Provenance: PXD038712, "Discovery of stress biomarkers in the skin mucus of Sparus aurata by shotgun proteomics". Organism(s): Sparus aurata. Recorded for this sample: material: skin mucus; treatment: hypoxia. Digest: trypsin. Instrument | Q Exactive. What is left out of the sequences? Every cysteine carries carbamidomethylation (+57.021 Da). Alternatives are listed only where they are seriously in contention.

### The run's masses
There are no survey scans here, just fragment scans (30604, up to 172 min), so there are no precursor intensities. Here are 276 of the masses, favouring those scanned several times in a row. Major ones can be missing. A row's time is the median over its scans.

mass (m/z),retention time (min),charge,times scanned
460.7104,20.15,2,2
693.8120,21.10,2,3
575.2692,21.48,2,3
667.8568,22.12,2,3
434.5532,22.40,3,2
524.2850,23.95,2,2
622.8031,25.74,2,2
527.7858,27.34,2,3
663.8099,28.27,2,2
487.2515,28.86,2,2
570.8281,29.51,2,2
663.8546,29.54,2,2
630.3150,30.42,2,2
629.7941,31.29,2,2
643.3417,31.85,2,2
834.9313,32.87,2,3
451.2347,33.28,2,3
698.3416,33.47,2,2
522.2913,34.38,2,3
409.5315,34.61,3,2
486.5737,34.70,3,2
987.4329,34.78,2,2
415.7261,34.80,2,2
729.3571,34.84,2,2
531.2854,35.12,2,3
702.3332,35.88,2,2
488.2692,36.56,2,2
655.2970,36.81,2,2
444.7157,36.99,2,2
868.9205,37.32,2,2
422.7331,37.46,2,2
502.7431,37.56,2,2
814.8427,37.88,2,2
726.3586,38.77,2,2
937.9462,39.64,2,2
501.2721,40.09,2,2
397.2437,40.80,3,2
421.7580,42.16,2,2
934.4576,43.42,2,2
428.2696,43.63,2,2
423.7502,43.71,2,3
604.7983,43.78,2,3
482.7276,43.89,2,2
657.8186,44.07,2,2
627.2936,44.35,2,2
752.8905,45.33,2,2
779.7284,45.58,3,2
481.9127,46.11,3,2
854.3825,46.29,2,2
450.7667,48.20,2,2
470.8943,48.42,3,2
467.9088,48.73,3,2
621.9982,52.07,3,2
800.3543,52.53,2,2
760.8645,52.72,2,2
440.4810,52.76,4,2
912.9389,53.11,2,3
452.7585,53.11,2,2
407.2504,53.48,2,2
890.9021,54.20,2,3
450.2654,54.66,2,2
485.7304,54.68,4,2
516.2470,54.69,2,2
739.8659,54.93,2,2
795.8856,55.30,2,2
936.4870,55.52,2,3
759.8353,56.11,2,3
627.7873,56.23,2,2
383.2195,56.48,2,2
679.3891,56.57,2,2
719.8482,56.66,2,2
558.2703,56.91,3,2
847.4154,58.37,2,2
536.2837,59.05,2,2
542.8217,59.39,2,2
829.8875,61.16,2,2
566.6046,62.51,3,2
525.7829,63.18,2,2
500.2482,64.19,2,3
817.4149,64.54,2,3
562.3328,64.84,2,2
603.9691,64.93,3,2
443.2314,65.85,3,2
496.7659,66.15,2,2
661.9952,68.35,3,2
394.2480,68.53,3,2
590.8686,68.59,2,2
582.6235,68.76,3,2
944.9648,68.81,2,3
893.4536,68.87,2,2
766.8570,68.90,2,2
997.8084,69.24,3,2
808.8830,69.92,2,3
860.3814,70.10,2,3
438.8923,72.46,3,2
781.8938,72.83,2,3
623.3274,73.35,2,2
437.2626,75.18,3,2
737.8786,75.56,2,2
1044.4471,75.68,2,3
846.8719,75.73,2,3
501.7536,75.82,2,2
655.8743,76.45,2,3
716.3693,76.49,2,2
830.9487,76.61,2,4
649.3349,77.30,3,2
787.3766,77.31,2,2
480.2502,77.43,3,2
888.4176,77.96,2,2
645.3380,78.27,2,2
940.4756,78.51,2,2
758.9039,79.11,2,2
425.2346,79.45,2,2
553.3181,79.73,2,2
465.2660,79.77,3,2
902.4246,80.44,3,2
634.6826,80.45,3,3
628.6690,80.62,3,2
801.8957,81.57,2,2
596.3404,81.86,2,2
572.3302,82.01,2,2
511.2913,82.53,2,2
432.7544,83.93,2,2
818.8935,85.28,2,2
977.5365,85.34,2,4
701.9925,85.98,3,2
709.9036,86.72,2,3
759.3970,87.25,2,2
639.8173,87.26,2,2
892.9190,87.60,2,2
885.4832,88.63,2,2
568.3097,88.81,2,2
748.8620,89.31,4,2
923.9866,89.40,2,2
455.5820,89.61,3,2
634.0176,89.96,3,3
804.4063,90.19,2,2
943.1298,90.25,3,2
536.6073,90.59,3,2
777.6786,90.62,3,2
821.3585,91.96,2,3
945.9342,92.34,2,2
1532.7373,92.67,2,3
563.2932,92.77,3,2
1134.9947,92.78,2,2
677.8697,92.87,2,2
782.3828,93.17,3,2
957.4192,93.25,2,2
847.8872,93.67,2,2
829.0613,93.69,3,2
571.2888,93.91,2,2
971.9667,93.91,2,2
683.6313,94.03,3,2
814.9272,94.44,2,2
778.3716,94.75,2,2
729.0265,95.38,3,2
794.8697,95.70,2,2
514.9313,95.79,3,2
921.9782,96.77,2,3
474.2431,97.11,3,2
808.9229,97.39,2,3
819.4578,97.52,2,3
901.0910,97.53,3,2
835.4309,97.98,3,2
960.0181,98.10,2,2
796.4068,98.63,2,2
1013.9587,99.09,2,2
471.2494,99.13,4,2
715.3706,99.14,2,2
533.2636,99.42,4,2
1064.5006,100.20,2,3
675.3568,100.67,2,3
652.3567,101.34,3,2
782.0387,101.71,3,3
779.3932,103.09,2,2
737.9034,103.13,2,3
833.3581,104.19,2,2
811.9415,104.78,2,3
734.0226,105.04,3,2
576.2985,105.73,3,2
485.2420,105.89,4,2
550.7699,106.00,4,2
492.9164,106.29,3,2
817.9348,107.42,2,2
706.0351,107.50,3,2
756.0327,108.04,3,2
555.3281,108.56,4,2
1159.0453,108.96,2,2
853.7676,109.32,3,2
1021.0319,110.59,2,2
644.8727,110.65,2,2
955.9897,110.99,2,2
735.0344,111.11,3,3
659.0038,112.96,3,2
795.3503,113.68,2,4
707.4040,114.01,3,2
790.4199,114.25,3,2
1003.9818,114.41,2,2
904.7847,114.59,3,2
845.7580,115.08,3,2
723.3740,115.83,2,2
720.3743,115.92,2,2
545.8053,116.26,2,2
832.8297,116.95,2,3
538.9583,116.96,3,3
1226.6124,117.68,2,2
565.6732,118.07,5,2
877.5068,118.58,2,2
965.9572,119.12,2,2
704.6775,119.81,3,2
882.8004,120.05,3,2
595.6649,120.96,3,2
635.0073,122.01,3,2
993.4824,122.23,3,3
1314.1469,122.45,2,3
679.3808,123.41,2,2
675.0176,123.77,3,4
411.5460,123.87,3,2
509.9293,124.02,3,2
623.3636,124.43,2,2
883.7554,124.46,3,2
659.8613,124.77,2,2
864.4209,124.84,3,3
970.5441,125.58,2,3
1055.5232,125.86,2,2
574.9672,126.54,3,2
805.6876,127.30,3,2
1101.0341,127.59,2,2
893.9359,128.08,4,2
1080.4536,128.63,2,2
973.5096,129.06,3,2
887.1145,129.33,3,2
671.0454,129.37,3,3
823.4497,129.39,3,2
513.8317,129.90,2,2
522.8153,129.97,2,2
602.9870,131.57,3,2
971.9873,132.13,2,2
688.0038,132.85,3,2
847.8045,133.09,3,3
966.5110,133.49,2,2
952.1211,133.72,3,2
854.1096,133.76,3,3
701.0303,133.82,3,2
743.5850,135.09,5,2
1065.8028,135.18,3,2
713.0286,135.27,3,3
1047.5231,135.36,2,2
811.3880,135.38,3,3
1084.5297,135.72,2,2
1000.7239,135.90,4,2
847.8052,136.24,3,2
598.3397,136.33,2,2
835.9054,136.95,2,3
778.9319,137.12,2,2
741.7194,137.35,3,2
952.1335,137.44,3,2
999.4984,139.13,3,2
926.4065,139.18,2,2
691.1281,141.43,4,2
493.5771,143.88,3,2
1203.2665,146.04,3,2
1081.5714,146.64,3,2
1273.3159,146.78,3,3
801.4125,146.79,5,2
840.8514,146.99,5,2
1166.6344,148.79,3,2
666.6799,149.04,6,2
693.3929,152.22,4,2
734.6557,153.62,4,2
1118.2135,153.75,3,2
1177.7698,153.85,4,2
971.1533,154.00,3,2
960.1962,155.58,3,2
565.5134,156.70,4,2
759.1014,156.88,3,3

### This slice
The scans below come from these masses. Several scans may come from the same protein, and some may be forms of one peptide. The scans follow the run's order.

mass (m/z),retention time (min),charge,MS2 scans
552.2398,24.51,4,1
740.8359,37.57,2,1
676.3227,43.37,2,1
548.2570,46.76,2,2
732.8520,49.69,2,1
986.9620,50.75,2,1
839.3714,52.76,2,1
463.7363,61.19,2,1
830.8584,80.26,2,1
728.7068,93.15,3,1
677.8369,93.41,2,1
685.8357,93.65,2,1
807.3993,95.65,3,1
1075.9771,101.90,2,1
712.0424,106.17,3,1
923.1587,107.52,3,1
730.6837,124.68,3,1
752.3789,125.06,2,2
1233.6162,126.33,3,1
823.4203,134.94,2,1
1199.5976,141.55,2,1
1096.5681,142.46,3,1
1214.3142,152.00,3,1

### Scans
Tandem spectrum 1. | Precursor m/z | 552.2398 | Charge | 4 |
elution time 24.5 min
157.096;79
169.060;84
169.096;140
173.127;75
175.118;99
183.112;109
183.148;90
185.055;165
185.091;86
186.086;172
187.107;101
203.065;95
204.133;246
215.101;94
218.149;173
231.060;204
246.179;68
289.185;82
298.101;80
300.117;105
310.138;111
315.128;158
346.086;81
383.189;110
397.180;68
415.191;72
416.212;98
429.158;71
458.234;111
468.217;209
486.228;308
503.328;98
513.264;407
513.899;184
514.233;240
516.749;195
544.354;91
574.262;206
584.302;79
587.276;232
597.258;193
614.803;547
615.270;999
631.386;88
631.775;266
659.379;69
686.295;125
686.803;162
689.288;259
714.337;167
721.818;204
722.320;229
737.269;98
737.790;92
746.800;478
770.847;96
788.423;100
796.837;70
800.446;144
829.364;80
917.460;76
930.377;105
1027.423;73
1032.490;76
Peaks accounted for: 218.15 -> y2, 289.19 -> y3, 544.35 -> y5, 659.38 -> y6, 788.42 -> y7, 917.46 -> y8, 1032.49 -> y9, 516.75 -> y9++, 574.26 -> y10++, 631.78 -> y11++, 689.29 -> y12++, 746.80 -> y13++, 415.19 -> b3, 486.23 -> b4, 615.27 -> b5, 714.34 -> b6, 829.36 -> b7, 737.79 -> y13-H2O++, 397.18 -> b3-H2O, 468.22 -> b4-H2O, 597.26 -> b5-H2O, 458.23 -> a4, 587.28 -> a5, 187.11 -> int VD-CO, 203.07 -> int DD-CO, 215.10 -> int VD, 231.06 -> int DD, 346.09 -> int DDD
Candidate sequences:
- EREAEVDDDDDEEDRVAAK (confidence 99%)
Protein: Ubiquitin carboxyl-terminal hydrolase 39 (USP39, A0A671UVL9)

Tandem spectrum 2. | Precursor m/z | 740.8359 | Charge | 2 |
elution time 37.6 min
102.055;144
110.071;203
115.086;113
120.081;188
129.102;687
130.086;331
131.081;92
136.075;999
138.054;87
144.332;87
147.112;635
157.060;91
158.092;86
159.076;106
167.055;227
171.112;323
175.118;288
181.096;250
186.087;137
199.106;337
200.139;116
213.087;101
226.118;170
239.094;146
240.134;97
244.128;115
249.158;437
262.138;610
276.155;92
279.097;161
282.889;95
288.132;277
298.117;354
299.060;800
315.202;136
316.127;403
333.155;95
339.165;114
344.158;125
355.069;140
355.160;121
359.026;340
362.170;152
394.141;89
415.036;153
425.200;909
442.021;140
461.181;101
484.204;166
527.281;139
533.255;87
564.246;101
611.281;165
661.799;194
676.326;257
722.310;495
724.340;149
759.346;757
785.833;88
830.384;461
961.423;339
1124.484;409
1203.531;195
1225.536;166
Peaks accounted for: 147.11 -> y1, 276.16 -> y2, 533.26 -> y4, 759.35 -> y6, 830.38 -> y7, 961.42 -> y8, 1124.48 -> y9, 1225.54 -> y10, 661.80 -> y11++, 159.08 -> b2, 722.31 -> b7, 129.10 -> y1-H2O, 130.09 -> y1-NH3, 339.17 -> b4-H2O, 131.08 -> a2, 344.16 -> int PTY-H2O, 355.16 -> int PEQ, 362.17 -> int PTY, 484.20 -> int PEQE, 564.25 -> int PTYMA, 102.06 -> imm(E), 136.08 -> imm(Y)
Candidate sequences:
- GTPTYMAPEQEEK (confidence 99%)
Protein: a variant or close relative of Eukaryotic translation initiation factor 2-alpha kinase 2 (A0A671VI25)

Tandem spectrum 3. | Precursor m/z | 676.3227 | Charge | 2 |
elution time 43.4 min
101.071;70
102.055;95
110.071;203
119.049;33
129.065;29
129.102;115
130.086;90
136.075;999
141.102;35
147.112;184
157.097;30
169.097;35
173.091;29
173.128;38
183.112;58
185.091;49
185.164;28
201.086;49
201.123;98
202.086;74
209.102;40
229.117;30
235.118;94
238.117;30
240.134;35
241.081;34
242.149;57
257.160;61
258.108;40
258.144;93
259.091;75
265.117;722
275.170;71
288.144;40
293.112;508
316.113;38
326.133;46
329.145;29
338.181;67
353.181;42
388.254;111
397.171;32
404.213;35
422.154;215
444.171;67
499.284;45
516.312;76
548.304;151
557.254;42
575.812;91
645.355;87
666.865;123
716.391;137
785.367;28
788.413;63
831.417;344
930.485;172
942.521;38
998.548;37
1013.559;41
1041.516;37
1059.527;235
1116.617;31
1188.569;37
Peaks accounted for: 147.11 -> y1, 275.17 -> y2, 388.25 -> y3, 516.31 -> y4, 645.36 -> y5, 716.39 -> y6, 831.42 -> y7, 930.49 -> y8, 1059.53 -> y9, 1188.57 -> y10, 293.11 -> b2, 422.15 -> b3, 129.10 -> y1-H2O, 130.09 -> y1-NH3, 257.16 -> y2-H2O, 258.14 -> y2-NH3, 499.28 -> y4-NH3, 1041.52 -> y9-H2O, 265.12 -> a2, 173.09 -> int AE-CO, 201.09 -> int AE, 201.12 -> int EV-CO, 229.12 -> int EV, 241.08 -> int EE-H2O, 242.15 -> int QL, 258.11 -> int EQ, 259.09 -> int EE, 316.11 -> int DAE, 329.15 -> int AEQ, 444.17 -> int DAEQ, 101.07 -> imm(Q), 102.06 -> imm(E), 136.08 -> imm(Y)
Candidate sequences:
- YEEVDAEQLQK (confidence 99%)
Protein: Zgc:136872 (LOC115565930, A0A671WMB8)

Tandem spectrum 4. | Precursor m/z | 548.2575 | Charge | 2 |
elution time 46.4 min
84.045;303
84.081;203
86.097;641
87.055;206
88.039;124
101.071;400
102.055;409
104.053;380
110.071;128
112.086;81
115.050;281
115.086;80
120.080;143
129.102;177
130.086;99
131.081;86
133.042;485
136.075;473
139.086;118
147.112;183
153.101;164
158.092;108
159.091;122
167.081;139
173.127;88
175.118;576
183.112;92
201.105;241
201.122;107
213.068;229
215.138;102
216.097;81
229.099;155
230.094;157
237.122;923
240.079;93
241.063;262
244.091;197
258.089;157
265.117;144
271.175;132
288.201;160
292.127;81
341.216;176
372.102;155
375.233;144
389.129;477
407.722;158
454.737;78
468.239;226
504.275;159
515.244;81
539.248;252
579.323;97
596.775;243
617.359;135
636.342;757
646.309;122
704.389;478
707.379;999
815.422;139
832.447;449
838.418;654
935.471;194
Peaks accounted for: 175.12 -> y1, 288.20 -> y2, 579.32 -> y4, 636.34 -> y5, 707.38 -> y6, 838.42 -> y7, 935.47 -> y8, 468.24 -> y8++, 258.09 -> b2, 389.13 -> b3, 158.09 -> y1-NH3, 271.18 -> y2-NH3, 240.08 -> b2-H2O, 133.04 -> a1, 230.09 -> a2, 539.25 -> precursor-H2O++, 201.11 -> int PM-CO, 229.10 -> int PM, 292.13 -> int YQ, 84.05 -> imm(Q-NH3), 86.10 -> imm(L/I), 101.07 -> imm(Q), 104.05 -> imm(M), 112.09 -> imm(R-NH3), 136.08 -> imm(Y)
Candidate sequences:
- CPMAGYQIR (confidence 99%)
Protein: Plastin-3 (LOC115568982, A0A671WPF7)

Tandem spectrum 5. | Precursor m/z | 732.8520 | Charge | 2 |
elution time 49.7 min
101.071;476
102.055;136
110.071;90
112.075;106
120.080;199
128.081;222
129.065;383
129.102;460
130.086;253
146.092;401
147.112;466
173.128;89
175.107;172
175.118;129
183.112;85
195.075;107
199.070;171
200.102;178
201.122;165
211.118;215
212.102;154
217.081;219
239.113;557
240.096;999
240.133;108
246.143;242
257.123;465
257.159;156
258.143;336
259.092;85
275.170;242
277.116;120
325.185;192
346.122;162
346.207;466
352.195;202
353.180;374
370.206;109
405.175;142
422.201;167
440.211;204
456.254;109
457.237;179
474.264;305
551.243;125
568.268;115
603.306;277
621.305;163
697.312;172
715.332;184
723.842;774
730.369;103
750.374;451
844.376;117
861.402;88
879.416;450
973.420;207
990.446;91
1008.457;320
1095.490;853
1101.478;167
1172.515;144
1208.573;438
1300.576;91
Peaks accounted for: 147.11 -> y1, 275.17 -> y2, 346.21 -> y3, 474.26 -> y4, 603.31 -> y5, 750.37 -> y6, 879.42 -> y7, 440.21 -> y7++, 1008.46 -> y8, 1095.49 -> y9, 1208.57 -> y10, 257.12 -> b2, 370.21 -> b3, 457.24 -> b4, 129.10 -> y1-H2O, 130.09 -> y1-NH3, 257.16 -> y2-H2O, 258.14 -> y2-NH3, 456.25 -> y4-H2O, 861.40 -> y7-H2O, 990.45 -> y8-H2O, 239.11 -> b2-H2O, 240.10 -> b2-NH3, 352.20 -> b3-H2O, 353.18 -> b3-NH3, 568.27 -> b5-H2O, 697.31 -> b6-H2O, 844.38 -> b7-H2O, 973.42 -> b8-H2O, 1101.48 -> b9-H2O, 1172.52 -> b10-H2O, 1300.58 -> b11-H2O, 101.07 -> a1, 723.84 -> precursor-H2O++, 173.13 -> int LS-CO, 183.11 -> int LS-H2O, 199.07 -> int SE-H2O, 200.10 -> int QA, 201.12 -> int LS, 217.08 -> int SE, 259.09 -> int EE, 277.12 -> int EF, 346.12 -> int SEE, 405.18 -> int FEQ, 102.06 -> imm(E), 120.08 -> imm(F)
Candidate sequences:
- QQLSEEFEQAQK (confidence 99%)
Protein: Ribosome binding protein 1a (RRBP1, A0A671YV38)

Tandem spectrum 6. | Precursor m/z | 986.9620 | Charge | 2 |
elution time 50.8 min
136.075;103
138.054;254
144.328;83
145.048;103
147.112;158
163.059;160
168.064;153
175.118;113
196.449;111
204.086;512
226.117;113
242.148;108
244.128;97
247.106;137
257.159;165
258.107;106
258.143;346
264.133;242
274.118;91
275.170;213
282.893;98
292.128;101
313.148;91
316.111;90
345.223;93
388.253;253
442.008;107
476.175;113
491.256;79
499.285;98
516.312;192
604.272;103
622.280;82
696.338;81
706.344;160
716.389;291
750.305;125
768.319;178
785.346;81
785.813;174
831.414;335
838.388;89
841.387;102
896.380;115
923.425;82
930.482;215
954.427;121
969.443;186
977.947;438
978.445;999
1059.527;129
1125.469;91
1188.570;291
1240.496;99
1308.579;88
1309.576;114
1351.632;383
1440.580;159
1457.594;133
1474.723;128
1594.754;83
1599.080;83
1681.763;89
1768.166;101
Against scan 3, the neutral mass is about 621.28 Da heavier. Recurring here: scan 3's y2, y3, y4, y6, y7, y8, y9 and y10.
Peaks accounted for: 147.11 -> y1, 275.17 -> y2, 388.25 -> y3, 516.31 -> y4, 716.39 -> y6, 831.41 -> y7, 930.48 -> y8, 1059.53 -> y9, 1188.57 -> y10, 1351.63 -> y11, 1594.75 -> y13, 1681.76 -> y14, 841.39 -> y14++, 292.13 -> b2, 622.28 -> b5, 785.35 -> b6, 1457.59 -> b12, 257.16 -> y2-H2O, 258.14 -> y2-NH3, 499.29 -> y4-NH3, 274.12 -> b2-H2O, 476.18 -> b4-H2O, 604.27 -> b5-H2O, 768.32 -> b6-NH3, 896.38 -> b7-H2O, 1125.47 -> b9-NH3, 1240.50 -> b10-NH3, 1440.58 -> b12-NH3, 264.13 -> a2, 977.95 -> precursor-H2O++, 978.45 -> precursor-NH3++, 242.15 -> int QL, 244.13 -> int DK, 258.11 -> int EQ, 316.11 -> int DAE, 136.08 -> imm(Y)
Candidate sequences:
- QYSDKYEEVDAEQLQK (confidence 99%)
Protein: Zgc:136872 (LOC115565930, A0A671WMB8)

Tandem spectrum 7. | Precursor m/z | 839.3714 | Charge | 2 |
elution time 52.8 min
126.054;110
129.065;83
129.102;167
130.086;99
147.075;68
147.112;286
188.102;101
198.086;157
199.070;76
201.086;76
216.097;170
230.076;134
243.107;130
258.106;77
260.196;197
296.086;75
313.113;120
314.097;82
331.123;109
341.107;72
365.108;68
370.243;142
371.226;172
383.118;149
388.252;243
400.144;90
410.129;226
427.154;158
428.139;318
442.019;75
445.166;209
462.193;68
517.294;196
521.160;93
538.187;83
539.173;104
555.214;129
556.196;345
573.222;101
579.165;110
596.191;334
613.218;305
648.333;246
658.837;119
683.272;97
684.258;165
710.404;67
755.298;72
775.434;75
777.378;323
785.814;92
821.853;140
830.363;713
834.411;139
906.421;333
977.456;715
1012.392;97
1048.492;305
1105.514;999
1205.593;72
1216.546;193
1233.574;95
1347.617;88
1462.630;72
Peaks accounted for: 147.11 -> y1, 260.20 -> y2, 388.25 -> y3, 517.29 -> y4, 648.33 -> y5, 777.38 -> y6, 906.42 -> y7, 977.46 -> y8, 1048.49 -> y9, 1105.51 -> y10, 1233.57 -> y11, 1347.62 -> y12, 1462.63 -> y13, 216.10 -> b2, 331.12 -> b3, 445.17 -> b4, 573.22 -> b5, 129.10 -> y1-H2O, 130.09 -> y1-NH3, 370.24 -> y3-H2O, 371.23 -> y3-NH3, 1216.55 -> y11-NH3, 198.09 -> b2-H2O, 199.07 -> b2-NH3, 313.11 -> b3-H2O, 314.10 -> b3-NH3, 427.15 -> b4-H2O, 428.14 -> b4-NH3, 555.21 -> b5-H2O, 556.20 -> b5-NH3, 613.22 -> b6-NH3, 683.27 -> b7-H2O, 684.26 -> b7-NH3, 755.30 -> b8-NH3, 1012.39 -> b10-H2O, 188.10 -> a2, 830.36 -> precursor-H2O++, 129.07 -> int GA, 201.09 -> int AE, 230.08 -> int DN, 243.11 -> int NQ, 258.11 -> int EQ
Candidate sequences:
- QSDNQGAAEEMEQLK (confidence 99%)
Protein: Ribosome binding protein 1a (RRBP1, A0A671YV38)

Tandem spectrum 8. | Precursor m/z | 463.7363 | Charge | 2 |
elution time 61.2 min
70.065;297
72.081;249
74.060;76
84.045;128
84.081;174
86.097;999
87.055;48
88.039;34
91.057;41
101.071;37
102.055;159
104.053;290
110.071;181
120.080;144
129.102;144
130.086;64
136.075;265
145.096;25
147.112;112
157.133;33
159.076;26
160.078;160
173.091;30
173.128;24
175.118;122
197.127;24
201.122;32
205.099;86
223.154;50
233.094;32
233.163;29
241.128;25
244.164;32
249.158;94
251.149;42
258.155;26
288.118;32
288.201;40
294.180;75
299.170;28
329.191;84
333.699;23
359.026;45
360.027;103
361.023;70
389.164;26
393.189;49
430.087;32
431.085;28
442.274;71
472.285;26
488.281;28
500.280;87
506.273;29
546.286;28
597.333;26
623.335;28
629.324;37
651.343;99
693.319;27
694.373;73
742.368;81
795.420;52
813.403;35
Peaks accounted for: 147.11 -> y1, 294.18 -> y2, 623.34 -> y5, 694.37 -> y6, 795.42 -> y7, 233.09 -> b2, 129.10 -> y1-H2O, 130.09 -> y1-NH3, 205.10 -> a2, 288.12 -> int ASE, 389.16 -> int TASE, 74.06 -> imm(T), 84.05 -> imm(E-H2O), 84.08 -> imm(K-NH3), 86.10 -> imm(L/I), 102.06 -> imm(E), 104.05 -> imm(M), 120.08 -> imm(F)
Candidate sequences:
- MTASEIFK (confidence 98%)
Protein: Myosin Ic, paralog b (MYO1C, A0A671Y6T2)

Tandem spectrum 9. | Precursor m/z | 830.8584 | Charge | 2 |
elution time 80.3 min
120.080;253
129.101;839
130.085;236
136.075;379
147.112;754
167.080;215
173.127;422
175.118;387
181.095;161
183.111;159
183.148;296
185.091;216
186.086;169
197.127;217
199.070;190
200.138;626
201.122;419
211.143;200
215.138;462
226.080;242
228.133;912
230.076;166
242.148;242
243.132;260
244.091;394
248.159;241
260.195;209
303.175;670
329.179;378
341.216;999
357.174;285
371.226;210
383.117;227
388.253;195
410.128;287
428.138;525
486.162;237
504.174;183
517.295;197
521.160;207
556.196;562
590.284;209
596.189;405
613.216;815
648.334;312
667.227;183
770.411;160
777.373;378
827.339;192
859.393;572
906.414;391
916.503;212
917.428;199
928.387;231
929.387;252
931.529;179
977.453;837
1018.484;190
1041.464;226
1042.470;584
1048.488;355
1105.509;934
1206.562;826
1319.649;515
Against scan 7, the neutral mass is about 17.03 Da lighter. Shared peaks include that scan's y3, y4, y5, y6, y7, y8, y9 and y10. Moved by the same mass: that scan's b2 to 199.07, b4 to 428.14, b5 to 556.20.
Peaks accounted for: 147.11 -> y1, 260.20 -> y2, 388.25 -> y3, 517.30 -> y4, 648.33 -> y5, 777.37 -> y6, 906.41 -> y7, 977.45 -> y8, 1048.49 -> y9, 1105.51 -> y10, 199.07 -> b2, 428.14 -> b4, 556.20 -> b5, 613.22 -> b6, 129.10 -> y1-H2O, 130.09 -> y1-NH3, 371.23 -> y3-NH3, 410.13 -> b4-H2O, 596.19 -> b6-NH3, 667.23 -> b7-NH3
Candidate sequences:
- [-17.0265]-QSDNQGAAEEMEQLK (confidence 99%)
Protein: Ribosome binding protein 1a (RRBP1, A0A671YV38)
Probably co-isolated: EMNEILTYEGDDTK [z=2] - 248.16 -> y2, 504.17 -> b4, 827.34 -> y7, 928.39 -> y8, 1041.46 -> y9

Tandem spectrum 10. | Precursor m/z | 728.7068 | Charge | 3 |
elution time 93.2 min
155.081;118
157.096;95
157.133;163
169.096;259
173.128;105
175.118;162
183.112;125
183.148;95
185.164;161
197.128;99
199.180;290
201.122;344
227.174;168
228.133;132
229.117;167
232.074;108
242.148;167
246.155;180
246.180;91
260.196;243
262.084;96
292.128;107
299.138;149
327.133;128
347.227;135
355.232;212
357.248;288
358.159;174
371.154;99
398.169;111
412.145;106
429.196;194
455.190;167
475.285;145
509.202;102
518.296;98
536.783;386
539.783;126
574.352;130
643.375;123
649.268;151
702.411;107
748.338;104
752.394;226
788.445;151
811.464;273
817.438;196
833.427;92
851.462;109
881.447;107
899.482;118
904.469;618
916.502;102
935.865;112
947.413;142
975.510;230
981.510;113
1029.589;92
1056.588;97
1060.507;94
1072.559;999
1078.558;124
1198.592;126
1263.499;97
Peaks accounted for: 246.18 -> y2, 347.23 -> y3, 475.29 -> y4, 574.35 -> y5, 702.41 -> y6, 817.44 -> y7, 904.47 -> y8, 975.51 -> y9, 1072.56 -> y10, 536.78 -> y10++, 227.17 -> b2, 355.23 -> b3, 518.30 -> b4, 752.39 -> b6, 851.46 -> b7, 199.18 -> a2, 371.15 -> int PASD, 398.17 -> int YYA, 455.19 -> int QYY
Candidate sequences:
- ILQYYAVTCPASDQVQTVK (confidence 99%)
Protein: Myosin Ic, paralog b (MYO1C, A0A671Y6T2)

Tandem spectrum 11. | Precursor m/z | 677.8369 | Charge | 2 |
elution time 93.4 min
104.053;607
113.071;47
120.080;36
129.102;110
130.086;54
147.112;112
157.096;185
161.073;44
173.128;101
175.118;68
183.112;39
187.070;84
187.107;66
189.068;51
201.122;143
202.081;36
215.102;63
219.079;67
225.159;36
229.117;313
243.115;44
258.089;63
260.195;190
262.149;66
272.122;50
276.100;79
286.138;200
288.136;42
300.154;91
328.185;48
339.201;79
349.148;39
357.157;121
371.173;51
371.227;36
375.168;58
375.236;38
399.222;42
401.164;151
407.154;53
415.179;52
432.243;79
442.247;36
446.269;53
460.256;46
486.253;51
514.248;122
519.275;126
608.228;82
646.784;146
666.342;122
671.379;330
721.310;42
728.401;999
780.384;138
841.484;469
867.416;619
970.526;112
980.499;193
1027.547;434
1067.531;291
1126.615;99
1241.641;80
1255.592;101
Peaks accounted for: 147.11 -> y1, 260.20 -> y2, 432.24 -> y4, 519.28 -> y5, 666.34 -> y6, 780.38 -> y7, 867.42 -> y8, 980.50 -> y9, 1067.53 -> y10, 1255.59 -> y12, 157.10 -> b2, 288.14 -> b3, 375.17 -> b4, 130.09 -> y1-NH3, 357.16 -> b4-H2O, 129.10 -> a2, 258.09 -> int GMS-H2O, 276.10 -> int GMS, 286.14 -> int GDI, 349.15 -> int SNF, 407.15 -> int FSGD, 104.05 -> imm(M), 120.08 -> imm(F)
Candidate sequences:
- VGMSISNFSGDIK (confidence 99%)
Protein: Plastin-3 (LOC115568982, A0A671WPF7)
Probably co-isolated: IDVGEIGPQALSR [z=2] - 175.12 -> y1, 229.12 -> b2, 262.15 -> y2, 328.19 -> b3, 375.24 -> y3, 446.27 -> y4, 514.25 -> b5, 671.38 -> y6, 728.40 -> y7, 841.48 -> y8, 970.53 -> y9, 1027.55 -> y10, 1126.62 -> y11, 1241.64 -> y12

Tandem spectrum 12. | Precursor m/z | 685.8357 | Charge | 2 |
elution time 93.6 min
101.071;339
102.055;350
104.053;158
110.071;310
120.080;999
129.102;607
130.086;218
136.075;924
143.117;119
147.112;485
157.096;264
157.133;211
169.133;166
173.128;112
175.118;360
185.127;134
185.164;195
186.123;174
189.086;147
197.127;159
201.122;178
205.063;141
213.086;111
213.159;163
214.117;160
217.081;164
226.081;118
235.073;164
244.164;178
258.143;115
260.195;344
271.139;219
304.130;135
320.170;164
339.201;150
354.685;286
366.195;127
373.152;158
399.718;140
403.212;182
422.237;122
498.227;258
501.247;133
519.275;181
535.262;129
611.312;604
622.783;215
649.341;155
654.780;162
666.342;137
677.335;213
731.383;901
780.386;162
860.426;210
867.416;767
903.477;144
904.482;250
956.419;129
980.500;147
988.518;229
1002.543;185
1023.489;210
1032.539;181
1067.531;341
Relative to scan 11, this peptide measures about 16.00 Da heavier. Shared peaks include scan 11's y1, y2, y5, y6, y7, y8, y9 and y10. Moved by the same mass: that scan's b3 to 304.13.
Peaks accounted for: 147.11 -> y1, 260.20 -> y2, 519.28 -> y5, 666.34 -> y6, 780.39 -> y7, 867.42 -> y8, 980.50 -> y9, 1067.53 -> y10, 157.10 -> b2, 304.13 -> b3, 130.09 -> y1-NH3, 373.15 -> b4-H2O, 129.10 -> a2, 104.05 -> imm(M), 120.08 -> imm(F)
Candidate sequences:
- VGM[+15.9949]SISNFSGDIK (confidence 99%)
Protein: Plastin-3 (LOC115568982, A0A671WPF7)

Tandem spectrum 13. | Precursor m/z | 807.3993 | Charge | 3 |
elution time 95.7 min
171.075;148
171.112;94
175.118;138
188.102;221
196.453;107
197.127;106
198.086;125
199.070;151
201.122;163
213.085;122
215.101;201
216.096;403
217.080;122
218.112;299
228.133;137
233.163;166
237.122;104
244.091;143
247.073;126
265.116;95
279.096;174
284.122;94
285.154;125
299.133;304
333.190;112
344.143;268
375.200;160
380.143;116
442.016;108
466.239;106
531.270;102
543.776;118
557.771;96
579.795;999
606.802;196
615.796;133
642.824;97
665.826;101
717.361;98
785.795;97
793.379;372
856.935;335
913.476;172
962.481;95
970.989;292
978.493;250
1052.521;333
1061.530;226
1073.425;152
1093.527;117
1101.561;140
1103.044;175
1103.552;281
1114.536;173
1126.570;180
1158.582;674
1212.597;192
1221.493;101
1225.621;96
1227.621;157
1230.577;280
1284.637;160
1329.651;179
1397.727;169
Peaks accounted for: 175.12 -> y1, 466.24 -> y4, 793.38 -> y7, 978.49 -> y9, 1093.53 -> y10, 1230.58 -> y11, 615.80 -> y11++, 1329.65 -> y12, 856.94 -> y16++, 913.48 -> y17++, 970.99 -> y18++, 1052.52 -> y19++, 1103.04 -> y20++, 216.10 -> b2, 962.48 -> y18-NH3++, 198.09 -> b2-H2O, 199.07 -> b2-NH3, 299.13 -> b3-H2O, 1114.54 -> b21-H2O++, 188.10 -> a2, 285.15 -> int VAN, 380.14 -> int TYD, 1103.55 -> y20++ isotope
Candidate sequences:
- NTTYDLVANVVHDGKPTEGAYR (confidence 99%)
Protein: Ubiquitin carboxyl-terminal hydrolase 39 (USP39, A0A671UVL9)

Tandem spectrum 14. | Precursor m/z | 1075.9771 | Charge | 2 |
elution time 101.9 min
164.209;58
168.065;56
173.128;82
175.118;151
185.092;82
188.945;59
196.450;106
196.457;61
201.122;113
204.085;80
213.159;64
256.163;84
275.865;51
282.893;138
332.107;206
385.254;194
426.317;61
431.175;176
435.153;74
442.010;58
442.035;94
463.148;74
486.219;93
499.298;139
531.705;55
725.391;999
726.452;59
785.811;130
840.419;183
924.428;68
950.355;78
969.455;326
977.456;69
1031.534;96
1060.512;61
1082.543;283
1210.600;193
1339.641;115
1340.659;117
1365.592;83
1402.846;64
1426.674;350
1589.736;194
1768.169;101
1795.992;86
Peaks accounted for: 175.12 -> y1, 385.25 -> y3, 499.30 -> y4, 725.39 -> y6, 840.42 -> y7, 969.46 -> y8, 1082.54 -> y9, 1210.60 -> y10, 1339.64 -> y11, 1426.67 -> y12, 1589.74 -> y13, 201.12 -> b2, 431.18 -> b4, 173.13 -> a2, 332.11 -> int TDD, 463.15 -> int TDDM, 486.22 -> int QLED
Candidate sequences:
- VTDDMYSEQLEDPENPLR (confidence 99%)
Protein: Glutamine rich 1 (QRICH1, A0A671WX88)

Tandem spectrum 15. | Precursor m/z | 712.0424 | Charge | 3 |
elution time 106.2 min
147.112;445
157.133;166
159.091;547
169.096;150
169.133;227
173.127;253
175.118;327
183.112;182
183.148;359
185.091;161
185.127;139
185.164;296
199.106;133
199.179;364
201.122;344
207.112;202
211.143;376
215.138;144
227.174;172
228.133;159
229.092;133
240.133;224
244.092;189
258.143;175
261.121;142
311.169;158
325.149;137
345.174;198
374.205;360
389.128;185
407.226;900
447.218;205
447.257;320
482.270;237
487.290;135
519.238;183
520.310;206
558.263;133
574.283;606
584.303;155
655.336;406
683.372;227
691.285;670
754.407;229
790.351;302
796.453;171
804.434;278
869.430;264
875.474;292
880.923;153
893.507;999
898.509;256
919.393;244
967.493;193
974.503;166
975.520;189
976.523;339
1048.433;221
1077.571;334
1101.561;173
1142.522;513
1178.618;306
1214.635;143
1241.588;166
Peaks accounted for: 147.11 -> y1, 407.23 -> y3, 520.31 -> y4, 683.37 -> y5, 796.45 -> y6, 893.51 -> y7, 447.26 -> y7++, 345.17 -> b3, 584.30 -> b6, 655.34 -> b7, 754.41 -> b8, 869.43 -> b9, 1142.52 -> b12, 1241.59 -> b13, 199.11 -> b2-NH3, 240.13 -> int PAA, 311.17 -> int PAAA, 374.21 -> int PLY, 389.13 -> int DSAD, 487.29 -> int PLYL
Candidate sequences:
- KSEPAAAVDSADVPLYLPYK (confidence 99%)
Protein: Ribosome binding protein 1a (RRBP1, A0A671YV38)
Probably co-isolated: VLKPNFGAAWEEVGDENEK [z=3] - 519.24 -> y4, 691.29 -> y6, 790.35 -> y7, 898.51 -> b9, 919.39 -> y8, 1048.43 -> y9

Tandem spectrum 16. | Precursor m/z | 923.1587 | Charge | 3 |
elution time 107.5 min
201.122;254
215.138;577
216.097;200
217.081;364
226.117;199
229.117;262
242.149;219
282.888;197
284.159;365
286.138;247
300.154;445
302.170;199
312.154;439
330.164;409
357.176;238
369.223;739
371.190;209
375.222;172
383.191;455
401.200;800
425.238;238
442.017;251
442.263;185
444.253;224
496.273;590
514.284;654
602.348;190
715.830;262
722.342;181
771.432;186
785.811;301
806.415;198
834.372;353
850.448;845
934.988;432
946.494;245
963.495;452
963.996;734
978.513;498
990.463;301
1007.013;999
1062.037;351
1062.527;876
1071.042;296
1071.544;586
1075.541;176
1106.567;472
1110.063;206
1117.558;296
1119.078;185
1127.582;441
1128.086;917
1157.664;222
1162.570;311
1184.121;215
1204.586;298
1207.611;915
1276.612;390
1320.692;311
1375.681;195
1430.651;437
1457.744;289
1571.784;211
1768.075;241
Peaks accounted for: 369.22 -> y3, 850.45 -> y7, 978.51 -> y9, 1106.57 -> y11, 1207.61 -> y12, 1320.69 -> y13, 1457.74 -> y14, 1571.78 -> y15, 934.99 -> y18++, 963.50 -> y19++, 1007.01 -> y20++, 1071.04 -> y21++, 1127.58 -> y22++, 1184.12 -> y23++, 300.15 -> b3, 401.20 -> b4, 514.28 -> b5, 1062.04 -> y21-H2O++, 1062.53 -> y21-NH3++, 1119.08 -> y22-NH3++, 383.19 -> b4-H2O, 496.27 -> b5-H2O, 201.12 -> int SL, 215.14 -> int TL, 216.10 -> int QS, 217.08 -> int DT, 226.12 -> int PQ, 229.12 -> int LD, 242.15 -> int IQ, 312.15 -> int LDT-H2O, 330.16 -> int LDT, 442.26 -> int LIQS, 964.00 -> y19++ isotope, 1071.54 -> y21++ isotope, 1128.09 -> y22++ isotope
Candidate sequences:
- ALDTLIQSGPSLNHLTGAGAPQQQPPR (confidence 99%)
Protein: Nuclear receptor coactivator 5 (NCOA5, A0A671TJI7)

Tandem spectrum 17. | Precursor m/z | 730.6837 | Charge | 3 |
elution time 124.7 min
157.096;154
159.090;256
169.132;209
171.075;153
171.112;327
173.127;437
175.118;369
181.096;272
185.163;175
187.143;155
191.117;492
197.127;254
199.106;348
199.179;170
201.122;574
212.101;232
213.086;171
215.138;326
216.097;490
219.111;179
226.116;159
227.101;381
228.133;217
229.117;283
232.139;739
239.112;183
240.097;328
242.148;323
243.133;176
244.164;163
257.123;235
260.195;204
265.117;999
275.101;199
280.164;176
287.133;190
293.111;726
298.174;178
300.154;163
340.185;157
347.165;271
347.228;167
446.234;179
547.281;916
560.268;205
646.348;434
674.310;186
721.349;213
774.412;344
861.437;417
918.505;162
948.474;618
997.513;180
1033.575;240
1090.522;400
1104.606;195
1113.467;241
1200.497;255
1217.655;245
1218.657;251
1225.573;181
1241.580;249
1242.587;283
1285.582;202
Peaks accounted for: 175.12 -> y1, 232.14 -> y2, 347.17 -> y3, 446.23 -> y4, 547.28 -> y5, 646.35 -> y6, 774.41 -> y7, 861.44 -> y8, 948.47 -> y9, 1225.57 -> y11, 293.11 -> b2, 275.10 -> b2-H2O, 265.12 -> a2, 280.16 -> int PTV-H2O, 298.17 -> int PTV, 560.27 -> int PTVFD, 674.31 -> int PTVFDN
Candidate sequences:
- EYIPTVFDNYSSQVTVDGR (confidence 99%)
Protein: Rho-related GTP-binding protein RhoG (RHOG, A0A671V767)

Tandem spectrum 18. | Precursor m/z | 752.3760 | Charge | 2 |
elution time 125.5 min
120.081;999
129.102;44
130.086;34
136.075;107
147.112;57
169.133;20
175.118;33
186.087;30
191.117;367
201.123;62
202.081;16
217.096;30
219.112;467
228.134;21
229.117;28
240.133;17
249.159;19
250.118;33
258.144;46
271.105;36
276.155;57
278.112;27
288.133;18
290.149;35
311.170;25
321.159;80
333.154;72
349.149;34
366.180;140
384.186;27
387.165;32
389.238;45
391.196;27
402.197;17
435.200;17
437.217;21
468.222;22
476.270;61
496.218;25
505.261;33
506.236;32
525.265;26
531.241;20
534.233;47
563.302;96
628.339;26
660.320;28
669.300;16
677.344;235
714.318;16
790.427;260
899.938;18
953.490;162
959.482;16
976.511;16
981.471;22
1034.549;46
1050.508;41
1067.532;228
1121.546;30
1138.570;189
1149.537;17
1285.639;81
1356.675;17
Peaks accounted for: 147.11 -> y1, 276.16 -> y2, 389.24 -> y3, 476.27 -> y4, 563.30 -> y5, 677.34 -> y6, 790.43 -> y7, 953.49 -> y8, 1067.53 -> y9, 1138.57 -> y10, 1285.64 -> y11, 1356.68 -> y12, 219.11 -> b2, 366.18 -> b3, 437.22 -> b4, 714.32 -> b6, 129.10 -> y1-H2O, 130.09 -> y1-NH3, 258.14 -> y2-H2O, 660.32 -> y6-NH3, 1050.51 -> y9-NH3, 525.27 -> y9-H2O++, 1121.55 -> y10-NH3, 534.23 -> b5-NH3, 191.12 -> a2, 186.09 -> int AN, 201.12 -> int SL, 202.08 -> int NS, 228.13 -> int IN, 250.12 -> int NY-CO, 278.11 -> int NY, 290.15 -> int AFA, 333.15 -> int FAN, 349.15 -> int ANY, 391.20 -> int NYI, 402.20 -> int INSS, 496.22 -> int FANY, 120.08 -> imm(F), 136.08 -> imm(Y)
Candidate sequences:
- FAFANYINSSLEK (confidence 99%)
Protein: Plastin-3 (LOC115568982, A0A671WPF7)

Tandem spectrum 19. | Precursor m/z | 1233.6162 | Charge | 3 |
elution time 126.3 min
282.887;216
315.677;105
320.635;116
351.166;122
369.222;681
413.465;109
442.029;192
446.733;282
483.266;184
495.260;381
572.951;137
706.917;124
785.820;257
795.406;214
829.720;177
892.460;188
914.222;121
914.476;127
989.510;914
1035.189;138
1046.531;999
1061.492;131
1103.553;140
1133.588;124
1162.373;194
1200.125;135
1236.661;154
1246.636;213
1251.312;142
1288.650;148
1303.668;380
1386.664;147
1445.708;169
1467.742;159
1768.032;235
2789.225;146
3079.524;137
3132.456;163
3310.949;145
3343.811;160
Peaks accounted for: 369.22 -> y3, 483.27 -> y4, 795.41 -> y7, 892.46 -> y8, 446.73 -> y8++, 989.51 -> y9, 495.26 -> y9++, 1046.53 -> y10, 1246.64 -> y12, 1303.67 -> y13
Candidate sequences:
- ILSLFNSGSGGSVGAGGPATSQQSAYGSLGPPPSQNPPR with an M+1 precursor (confidence 55%)
- other (confidence 45%)
Protein: Nuclear receptor coactivator 5 (NCOA5, A0A671TJI7), if the peptide is right

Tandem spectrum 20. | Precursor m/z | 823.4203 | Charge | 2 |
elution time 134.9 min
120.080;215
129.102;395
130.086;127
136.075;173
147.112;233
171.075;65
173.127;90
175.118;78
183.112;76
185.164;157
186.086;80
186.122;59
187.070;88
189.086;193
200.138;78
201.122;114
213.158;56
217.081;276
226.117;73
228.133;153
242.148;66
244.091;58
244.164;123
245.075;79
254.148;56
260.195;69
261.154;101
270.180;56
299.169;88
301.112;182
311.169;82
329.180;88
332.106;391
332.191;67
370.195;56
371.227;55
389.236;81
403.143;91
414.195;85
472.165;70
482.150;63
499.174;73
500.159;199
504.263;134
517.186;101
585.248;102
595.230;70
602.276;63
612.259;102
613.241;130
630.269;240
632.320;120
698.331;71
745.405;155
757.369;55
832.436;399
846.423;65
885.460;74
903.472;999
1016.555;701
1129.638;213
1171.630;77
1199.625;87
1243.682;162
Peaks accounted for: 147.11 -> y1, 260.20 -> y2, 389.24 -> y3, 504.26 -> y4, 632.32 -> y5, 745.41 -> y6, 832.44 -> y7, 903.47 -> y8, 1016.56 -> y9, 1129.64 -> y10, 1243.68 -> y11, 217.08 -> b2, 332.11 -> b3, 403.14 -> b4, 517.19 -> b5, 630.27 -> b6, 129.10 -> y1-H2O, 130.09 -> y1-NH3, 371.23 -> y3-H2O, 885.46 -> y8-H2O, 499.17 -> b5-H2O, 500.16 -> b5-NH3, 612.26 -> b6-H2O, 613.24 -> b6-NH3, 189.09 -> a2, 602.28 -> a6, 173.13 -> int SL-CO, 183.11 -> int SL-H2O, 186.09 -> int AN, 187.07 -> int DA, 200.14 -> int NL-CO, 201.12 -> int SL, 228.13 -> int NL, 242.15 -> int LQ, 244.09 -> int QD, 245.08 -> int ED, 299.17 -> int ANL, 301.11 -> int DAN, 311.17 -> int SLQ-H2O, 329.18 -> int SLQ, 414.20 -> int DANL
Candidate sequences:
- SEDANLIASLQDELK (confidence 99%)
Protein: Ribosome binding protein 1a (RRBP1, A0A671YV38)

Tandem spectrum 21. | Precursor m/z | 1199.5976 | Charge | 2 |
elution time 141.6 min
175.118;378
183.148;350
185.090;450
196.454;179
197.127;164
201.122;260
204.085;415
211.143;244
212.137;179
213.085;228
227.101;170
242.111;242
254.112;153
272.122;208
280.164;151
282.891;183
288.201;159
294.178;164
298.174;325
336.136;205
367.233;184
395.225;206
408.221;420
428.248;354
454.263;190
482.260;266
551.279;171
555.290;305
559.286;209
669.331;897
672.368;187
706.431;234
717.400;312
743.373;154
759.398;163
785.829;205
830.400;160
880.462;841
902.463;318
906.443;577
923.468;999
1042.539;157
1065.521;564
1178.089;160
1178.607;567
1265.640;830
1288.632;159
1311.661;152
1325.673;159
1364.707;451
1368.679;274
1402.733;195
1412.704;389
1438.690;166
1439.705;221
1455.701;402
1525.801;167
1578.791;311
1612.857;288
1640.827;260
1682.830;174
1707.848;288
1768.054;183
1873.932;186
Peaks accounted for: 175.12 -> y1, 288.20 -> y2, 717.40 -> y6, 1065.52 -> y10, 1178.61 -> y11, 1265.64 -> y12, 1364.71 -> y13, 1578.79 -> y15, 1707.85 -> y16, 336.14 -> b3, 254.11 -> int SSP-H2O, 272.12 -> int SSP
Candidate sequences:
- GMFLNQEDVVSLSSSSPQGFIR (confidence 90%)
Protein: REST corepressor 1 (RCOR1, A0A671YNV4)

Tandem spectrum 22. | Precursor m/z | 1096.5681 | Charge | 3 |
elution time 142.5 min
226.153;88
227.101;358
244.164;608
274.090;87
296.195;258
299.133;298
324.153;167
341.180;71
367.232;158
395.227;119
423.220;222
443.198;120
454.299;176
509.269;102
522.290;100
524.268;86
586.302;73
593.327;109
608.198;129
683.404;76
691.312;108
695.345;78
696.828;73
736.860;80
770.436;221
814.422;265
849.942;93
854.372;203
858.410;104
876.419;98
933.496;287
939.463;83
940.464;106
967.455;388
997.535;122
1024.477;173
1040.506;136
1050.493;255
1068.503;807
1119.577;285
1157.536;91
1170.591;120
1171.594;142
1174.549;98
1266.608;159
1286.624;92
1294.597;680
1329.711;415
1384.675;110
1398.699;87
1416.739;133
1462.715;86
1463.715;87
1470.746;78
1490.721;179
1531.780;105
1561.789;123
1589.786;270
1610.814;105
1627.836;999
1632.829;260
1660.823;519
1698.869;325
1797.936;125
Peaks accounted for: 244.16 -> y2, 454.30 -> y4, 683.40 -> y6, 770.44 -> y7, 933.50 -> y8, 1119.58 -> y9, 1329.71 -> y11, 1416.74 -> y12, 1627.84 -> y14, 814.42 -> y14++, 1698.87 -> y15, 849.94 -> y15++, 1797.94 -> y16, 997.54 -> y18++, 443.20 -> b4, 691.31 -> b6, 854.37 -> b7, 967.46 -> b8, 1068.50 -> b9, 1294.60 -> b11, 1490.72 -> b13, 1589.79 -> b14, 1660.82 -> b15, 226.15 -> y2-H2O, 1610.81 -> y14-NH3, 1050.49 -> b9-H2O, 736.86 -> b13-H2O++, 939.46 -> a8, 1040.51 -> a9, 1266.61 -> a11, 1462.72 -> a13, 1561.79 -> a14, 1632.83 -> a15, 227.10 -> int PE, 296.20 -> int PVV, 299.13 -> int PNS, 324.15 -> int PEP, 367.23 -> int PVVA, 423.22 -> int PEPV, 509.27 -> int PNSPI, 522.29 -> int PEPVV, 593.33 -> int PEPVVA, 695.35 -> int PNSPIW, 1463.72 -> a13 isotope
Candidate sequences:
- GRNDTFYLTPEPVVAPNSPIWYSTQPIPK (confidence 99%)
Protein: Glutamine rich 1 (QRICH1, A0A671WX88)

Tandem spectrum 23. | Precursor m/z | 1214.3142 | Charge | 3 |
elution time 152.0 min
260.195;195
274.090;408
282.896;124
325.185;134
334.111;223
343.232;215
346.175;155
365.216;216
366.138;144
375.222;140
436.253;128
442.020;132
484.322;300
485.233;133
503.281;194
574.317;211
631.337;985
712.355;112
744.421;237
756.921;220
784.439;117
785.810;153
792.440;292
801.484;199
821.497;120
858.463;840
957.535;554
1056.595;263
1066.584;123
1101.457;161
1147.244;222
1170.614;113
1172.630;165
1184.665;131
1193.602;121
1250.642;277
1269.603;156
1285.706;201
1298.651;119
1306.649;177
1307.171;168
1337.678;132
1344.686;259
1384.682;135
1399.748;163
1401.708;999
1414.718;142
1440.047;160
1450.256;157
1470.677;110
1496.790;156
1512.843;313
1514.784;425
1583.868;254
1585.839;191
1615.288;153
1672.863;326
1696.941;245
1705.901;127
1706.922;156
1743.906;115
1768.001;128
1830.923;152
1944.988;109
Peaks accounted for: 260.20 -> y2, 375.22 -> y3, 503.28 -> y4, 574.32 -> y5, 631.34 -> y6, 744.42 -> y7, 858.46 -> y8, 957.54 -> y9, 1056.60 -> y10, 1184.67 -> y11, 1344.69 -> y12, 1401.71 -> y13, 1514.78 -> y14, 1585.84 -> y15, 1672.86 -> y16, 1743.91 -> y17, 1830.92 -> y18, 1944.99 -> y19, 343.23 -> b3, 801.48 -> b7, 1172.63 -> b10, 1285.71 -> b11, 1399.75 -> b12, 1512.84 -> b13, 756.92 -> b13++, 1583.87 -> b14, 792.44 -> b14++, 1696.94 -> b15, 1384.68 -> y13-NH3, 1496.79 -> y14-H2O, 346.18 -> int TPF, 485.23 -> int IQEN
Candidate sequences:
- KLTPFTIQENLNLALNSASAIGCQVVNIGAQDLK (confidence 99%)
Protein: Plastin-3 (LOC115568982, A0A671WPF7)

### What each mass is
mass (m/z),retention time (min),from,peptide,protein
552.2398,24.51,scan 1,EREAEVDDDDDEEDRVAAK,USP39
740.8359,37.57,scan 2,GTPTYMAPEQEEK,a variant or close relative of Eukaryotic translation initiation factor 2-alpha kinase 2 (A0A671VI25)
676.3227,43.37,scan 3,YEEVDAEQLQK,Zgc:136872 (A0A671WMB8)
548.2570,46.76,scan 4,CPMAGYQIR,Plastin-3 (A0A671WPF7)
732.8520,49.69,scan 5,QQLSEEFEQAQK,RRBP1
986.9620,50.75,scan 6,QYSDKYEEVDAEQLQK,Zgc:136872 (A0A671WMB8)
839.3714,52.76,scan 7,QSDNQGAAEEMEQLK,RRBP1
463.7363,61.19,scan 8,MTASEIFK,MYO1C
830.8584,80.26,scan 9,[-17.0265]-QSDNQGAAEEMEQLK,RRBP1
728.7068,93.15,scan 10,ILQYYAVTCPASDQVQTVK,MYO1C
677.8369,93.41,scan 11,VGMSISNFSGDIK,Plastin-3 (A0A671WPF7)
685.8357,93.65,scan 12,VGM[+15.9949]SISNFSGDIK,Plastin-3 (A0A671WPF7)
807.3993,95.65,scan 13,NTTYDLVANVVHDGKPTEGAYR,USP39
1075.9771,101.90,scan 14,VTDDMYSEQLEDPENPLR,QRICH1
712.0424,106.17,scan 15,KSEPAAAVDSADVPLYLPYK,RRBP1
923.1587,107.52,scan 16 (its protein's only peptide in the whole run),ALDTLIQSGPSLNHLTGAGAPQQQPPR,NCOA5 (rests on one peptide)
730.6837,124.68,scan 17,EYIPTVFDNYSSQVTVDGR,RHOG
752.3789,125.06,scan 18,FAFANYINSSLEK,Plastin-3 (A0A671WPF7)
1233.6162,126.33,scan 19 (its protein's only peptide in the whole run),ILSLFNSGSGGSVGAGGPATSQQSAYGSLGPPPSQNPPR with an M+1 precursor (uncertain),"NCOA5, if the peptide is right (rests on one peptide)"
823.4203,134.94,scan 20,SEDANLIASLQDELK,RRBP1
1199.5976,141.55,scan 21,GMFLNQEDVVSLSSSSPQGFIR,RCOR1
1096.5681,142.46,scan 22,GRNDTFYLTPEPVVAPNSPIWYSTQPIPK,QRICH1
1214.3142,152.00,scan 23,KLTPFTIQENLNLALNSASAIGCQVVNIGAQDLK,Plastin-3 (A0A671WPF7)

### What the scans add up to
- Scans 1 and 13: 2 peptides of Ubiquitin carboxyl-terminal hydrolase 39 (USP39, A0A671UVL9). These scans cover residues 8-26 and 429-450 of its 501 residues.
- Scans 3 and 6: 2 peptides of Zgc:136872 (LOC115565930, A0A671WMB8). These scans cover residues 578-593 of its 736 residues.
- Scans 4, 11, 12, 18 and 23: 4 peptides of Plastin-3 (LOC115568982, A0A671WPF7). These scans cover residues 28-36, 105-117, 165-198 and 262-274 of its 612 residues.
- Scans 5, 7, 9, 15 and 20: 4 peptides of Ribosome binding protein 1a (RRBP1, A0A671YV38). These scans cover residues 297-316, 685-699, 905-919 and 991-1002 of its 1092 residues.
- Scans 8 and 10: 2 peptides of Myosin Ic, paralog b (MYO1C, A0A671Y6T2). These scans cover residues 195-213 and 913-920 of its 1108 residues.
- Scans 14 and 22: 2 peptides of Glutamine rich 1 (QRICH1, A0A671WX88). These scans cover residues 664-681 and 700-728 of its 755 residues.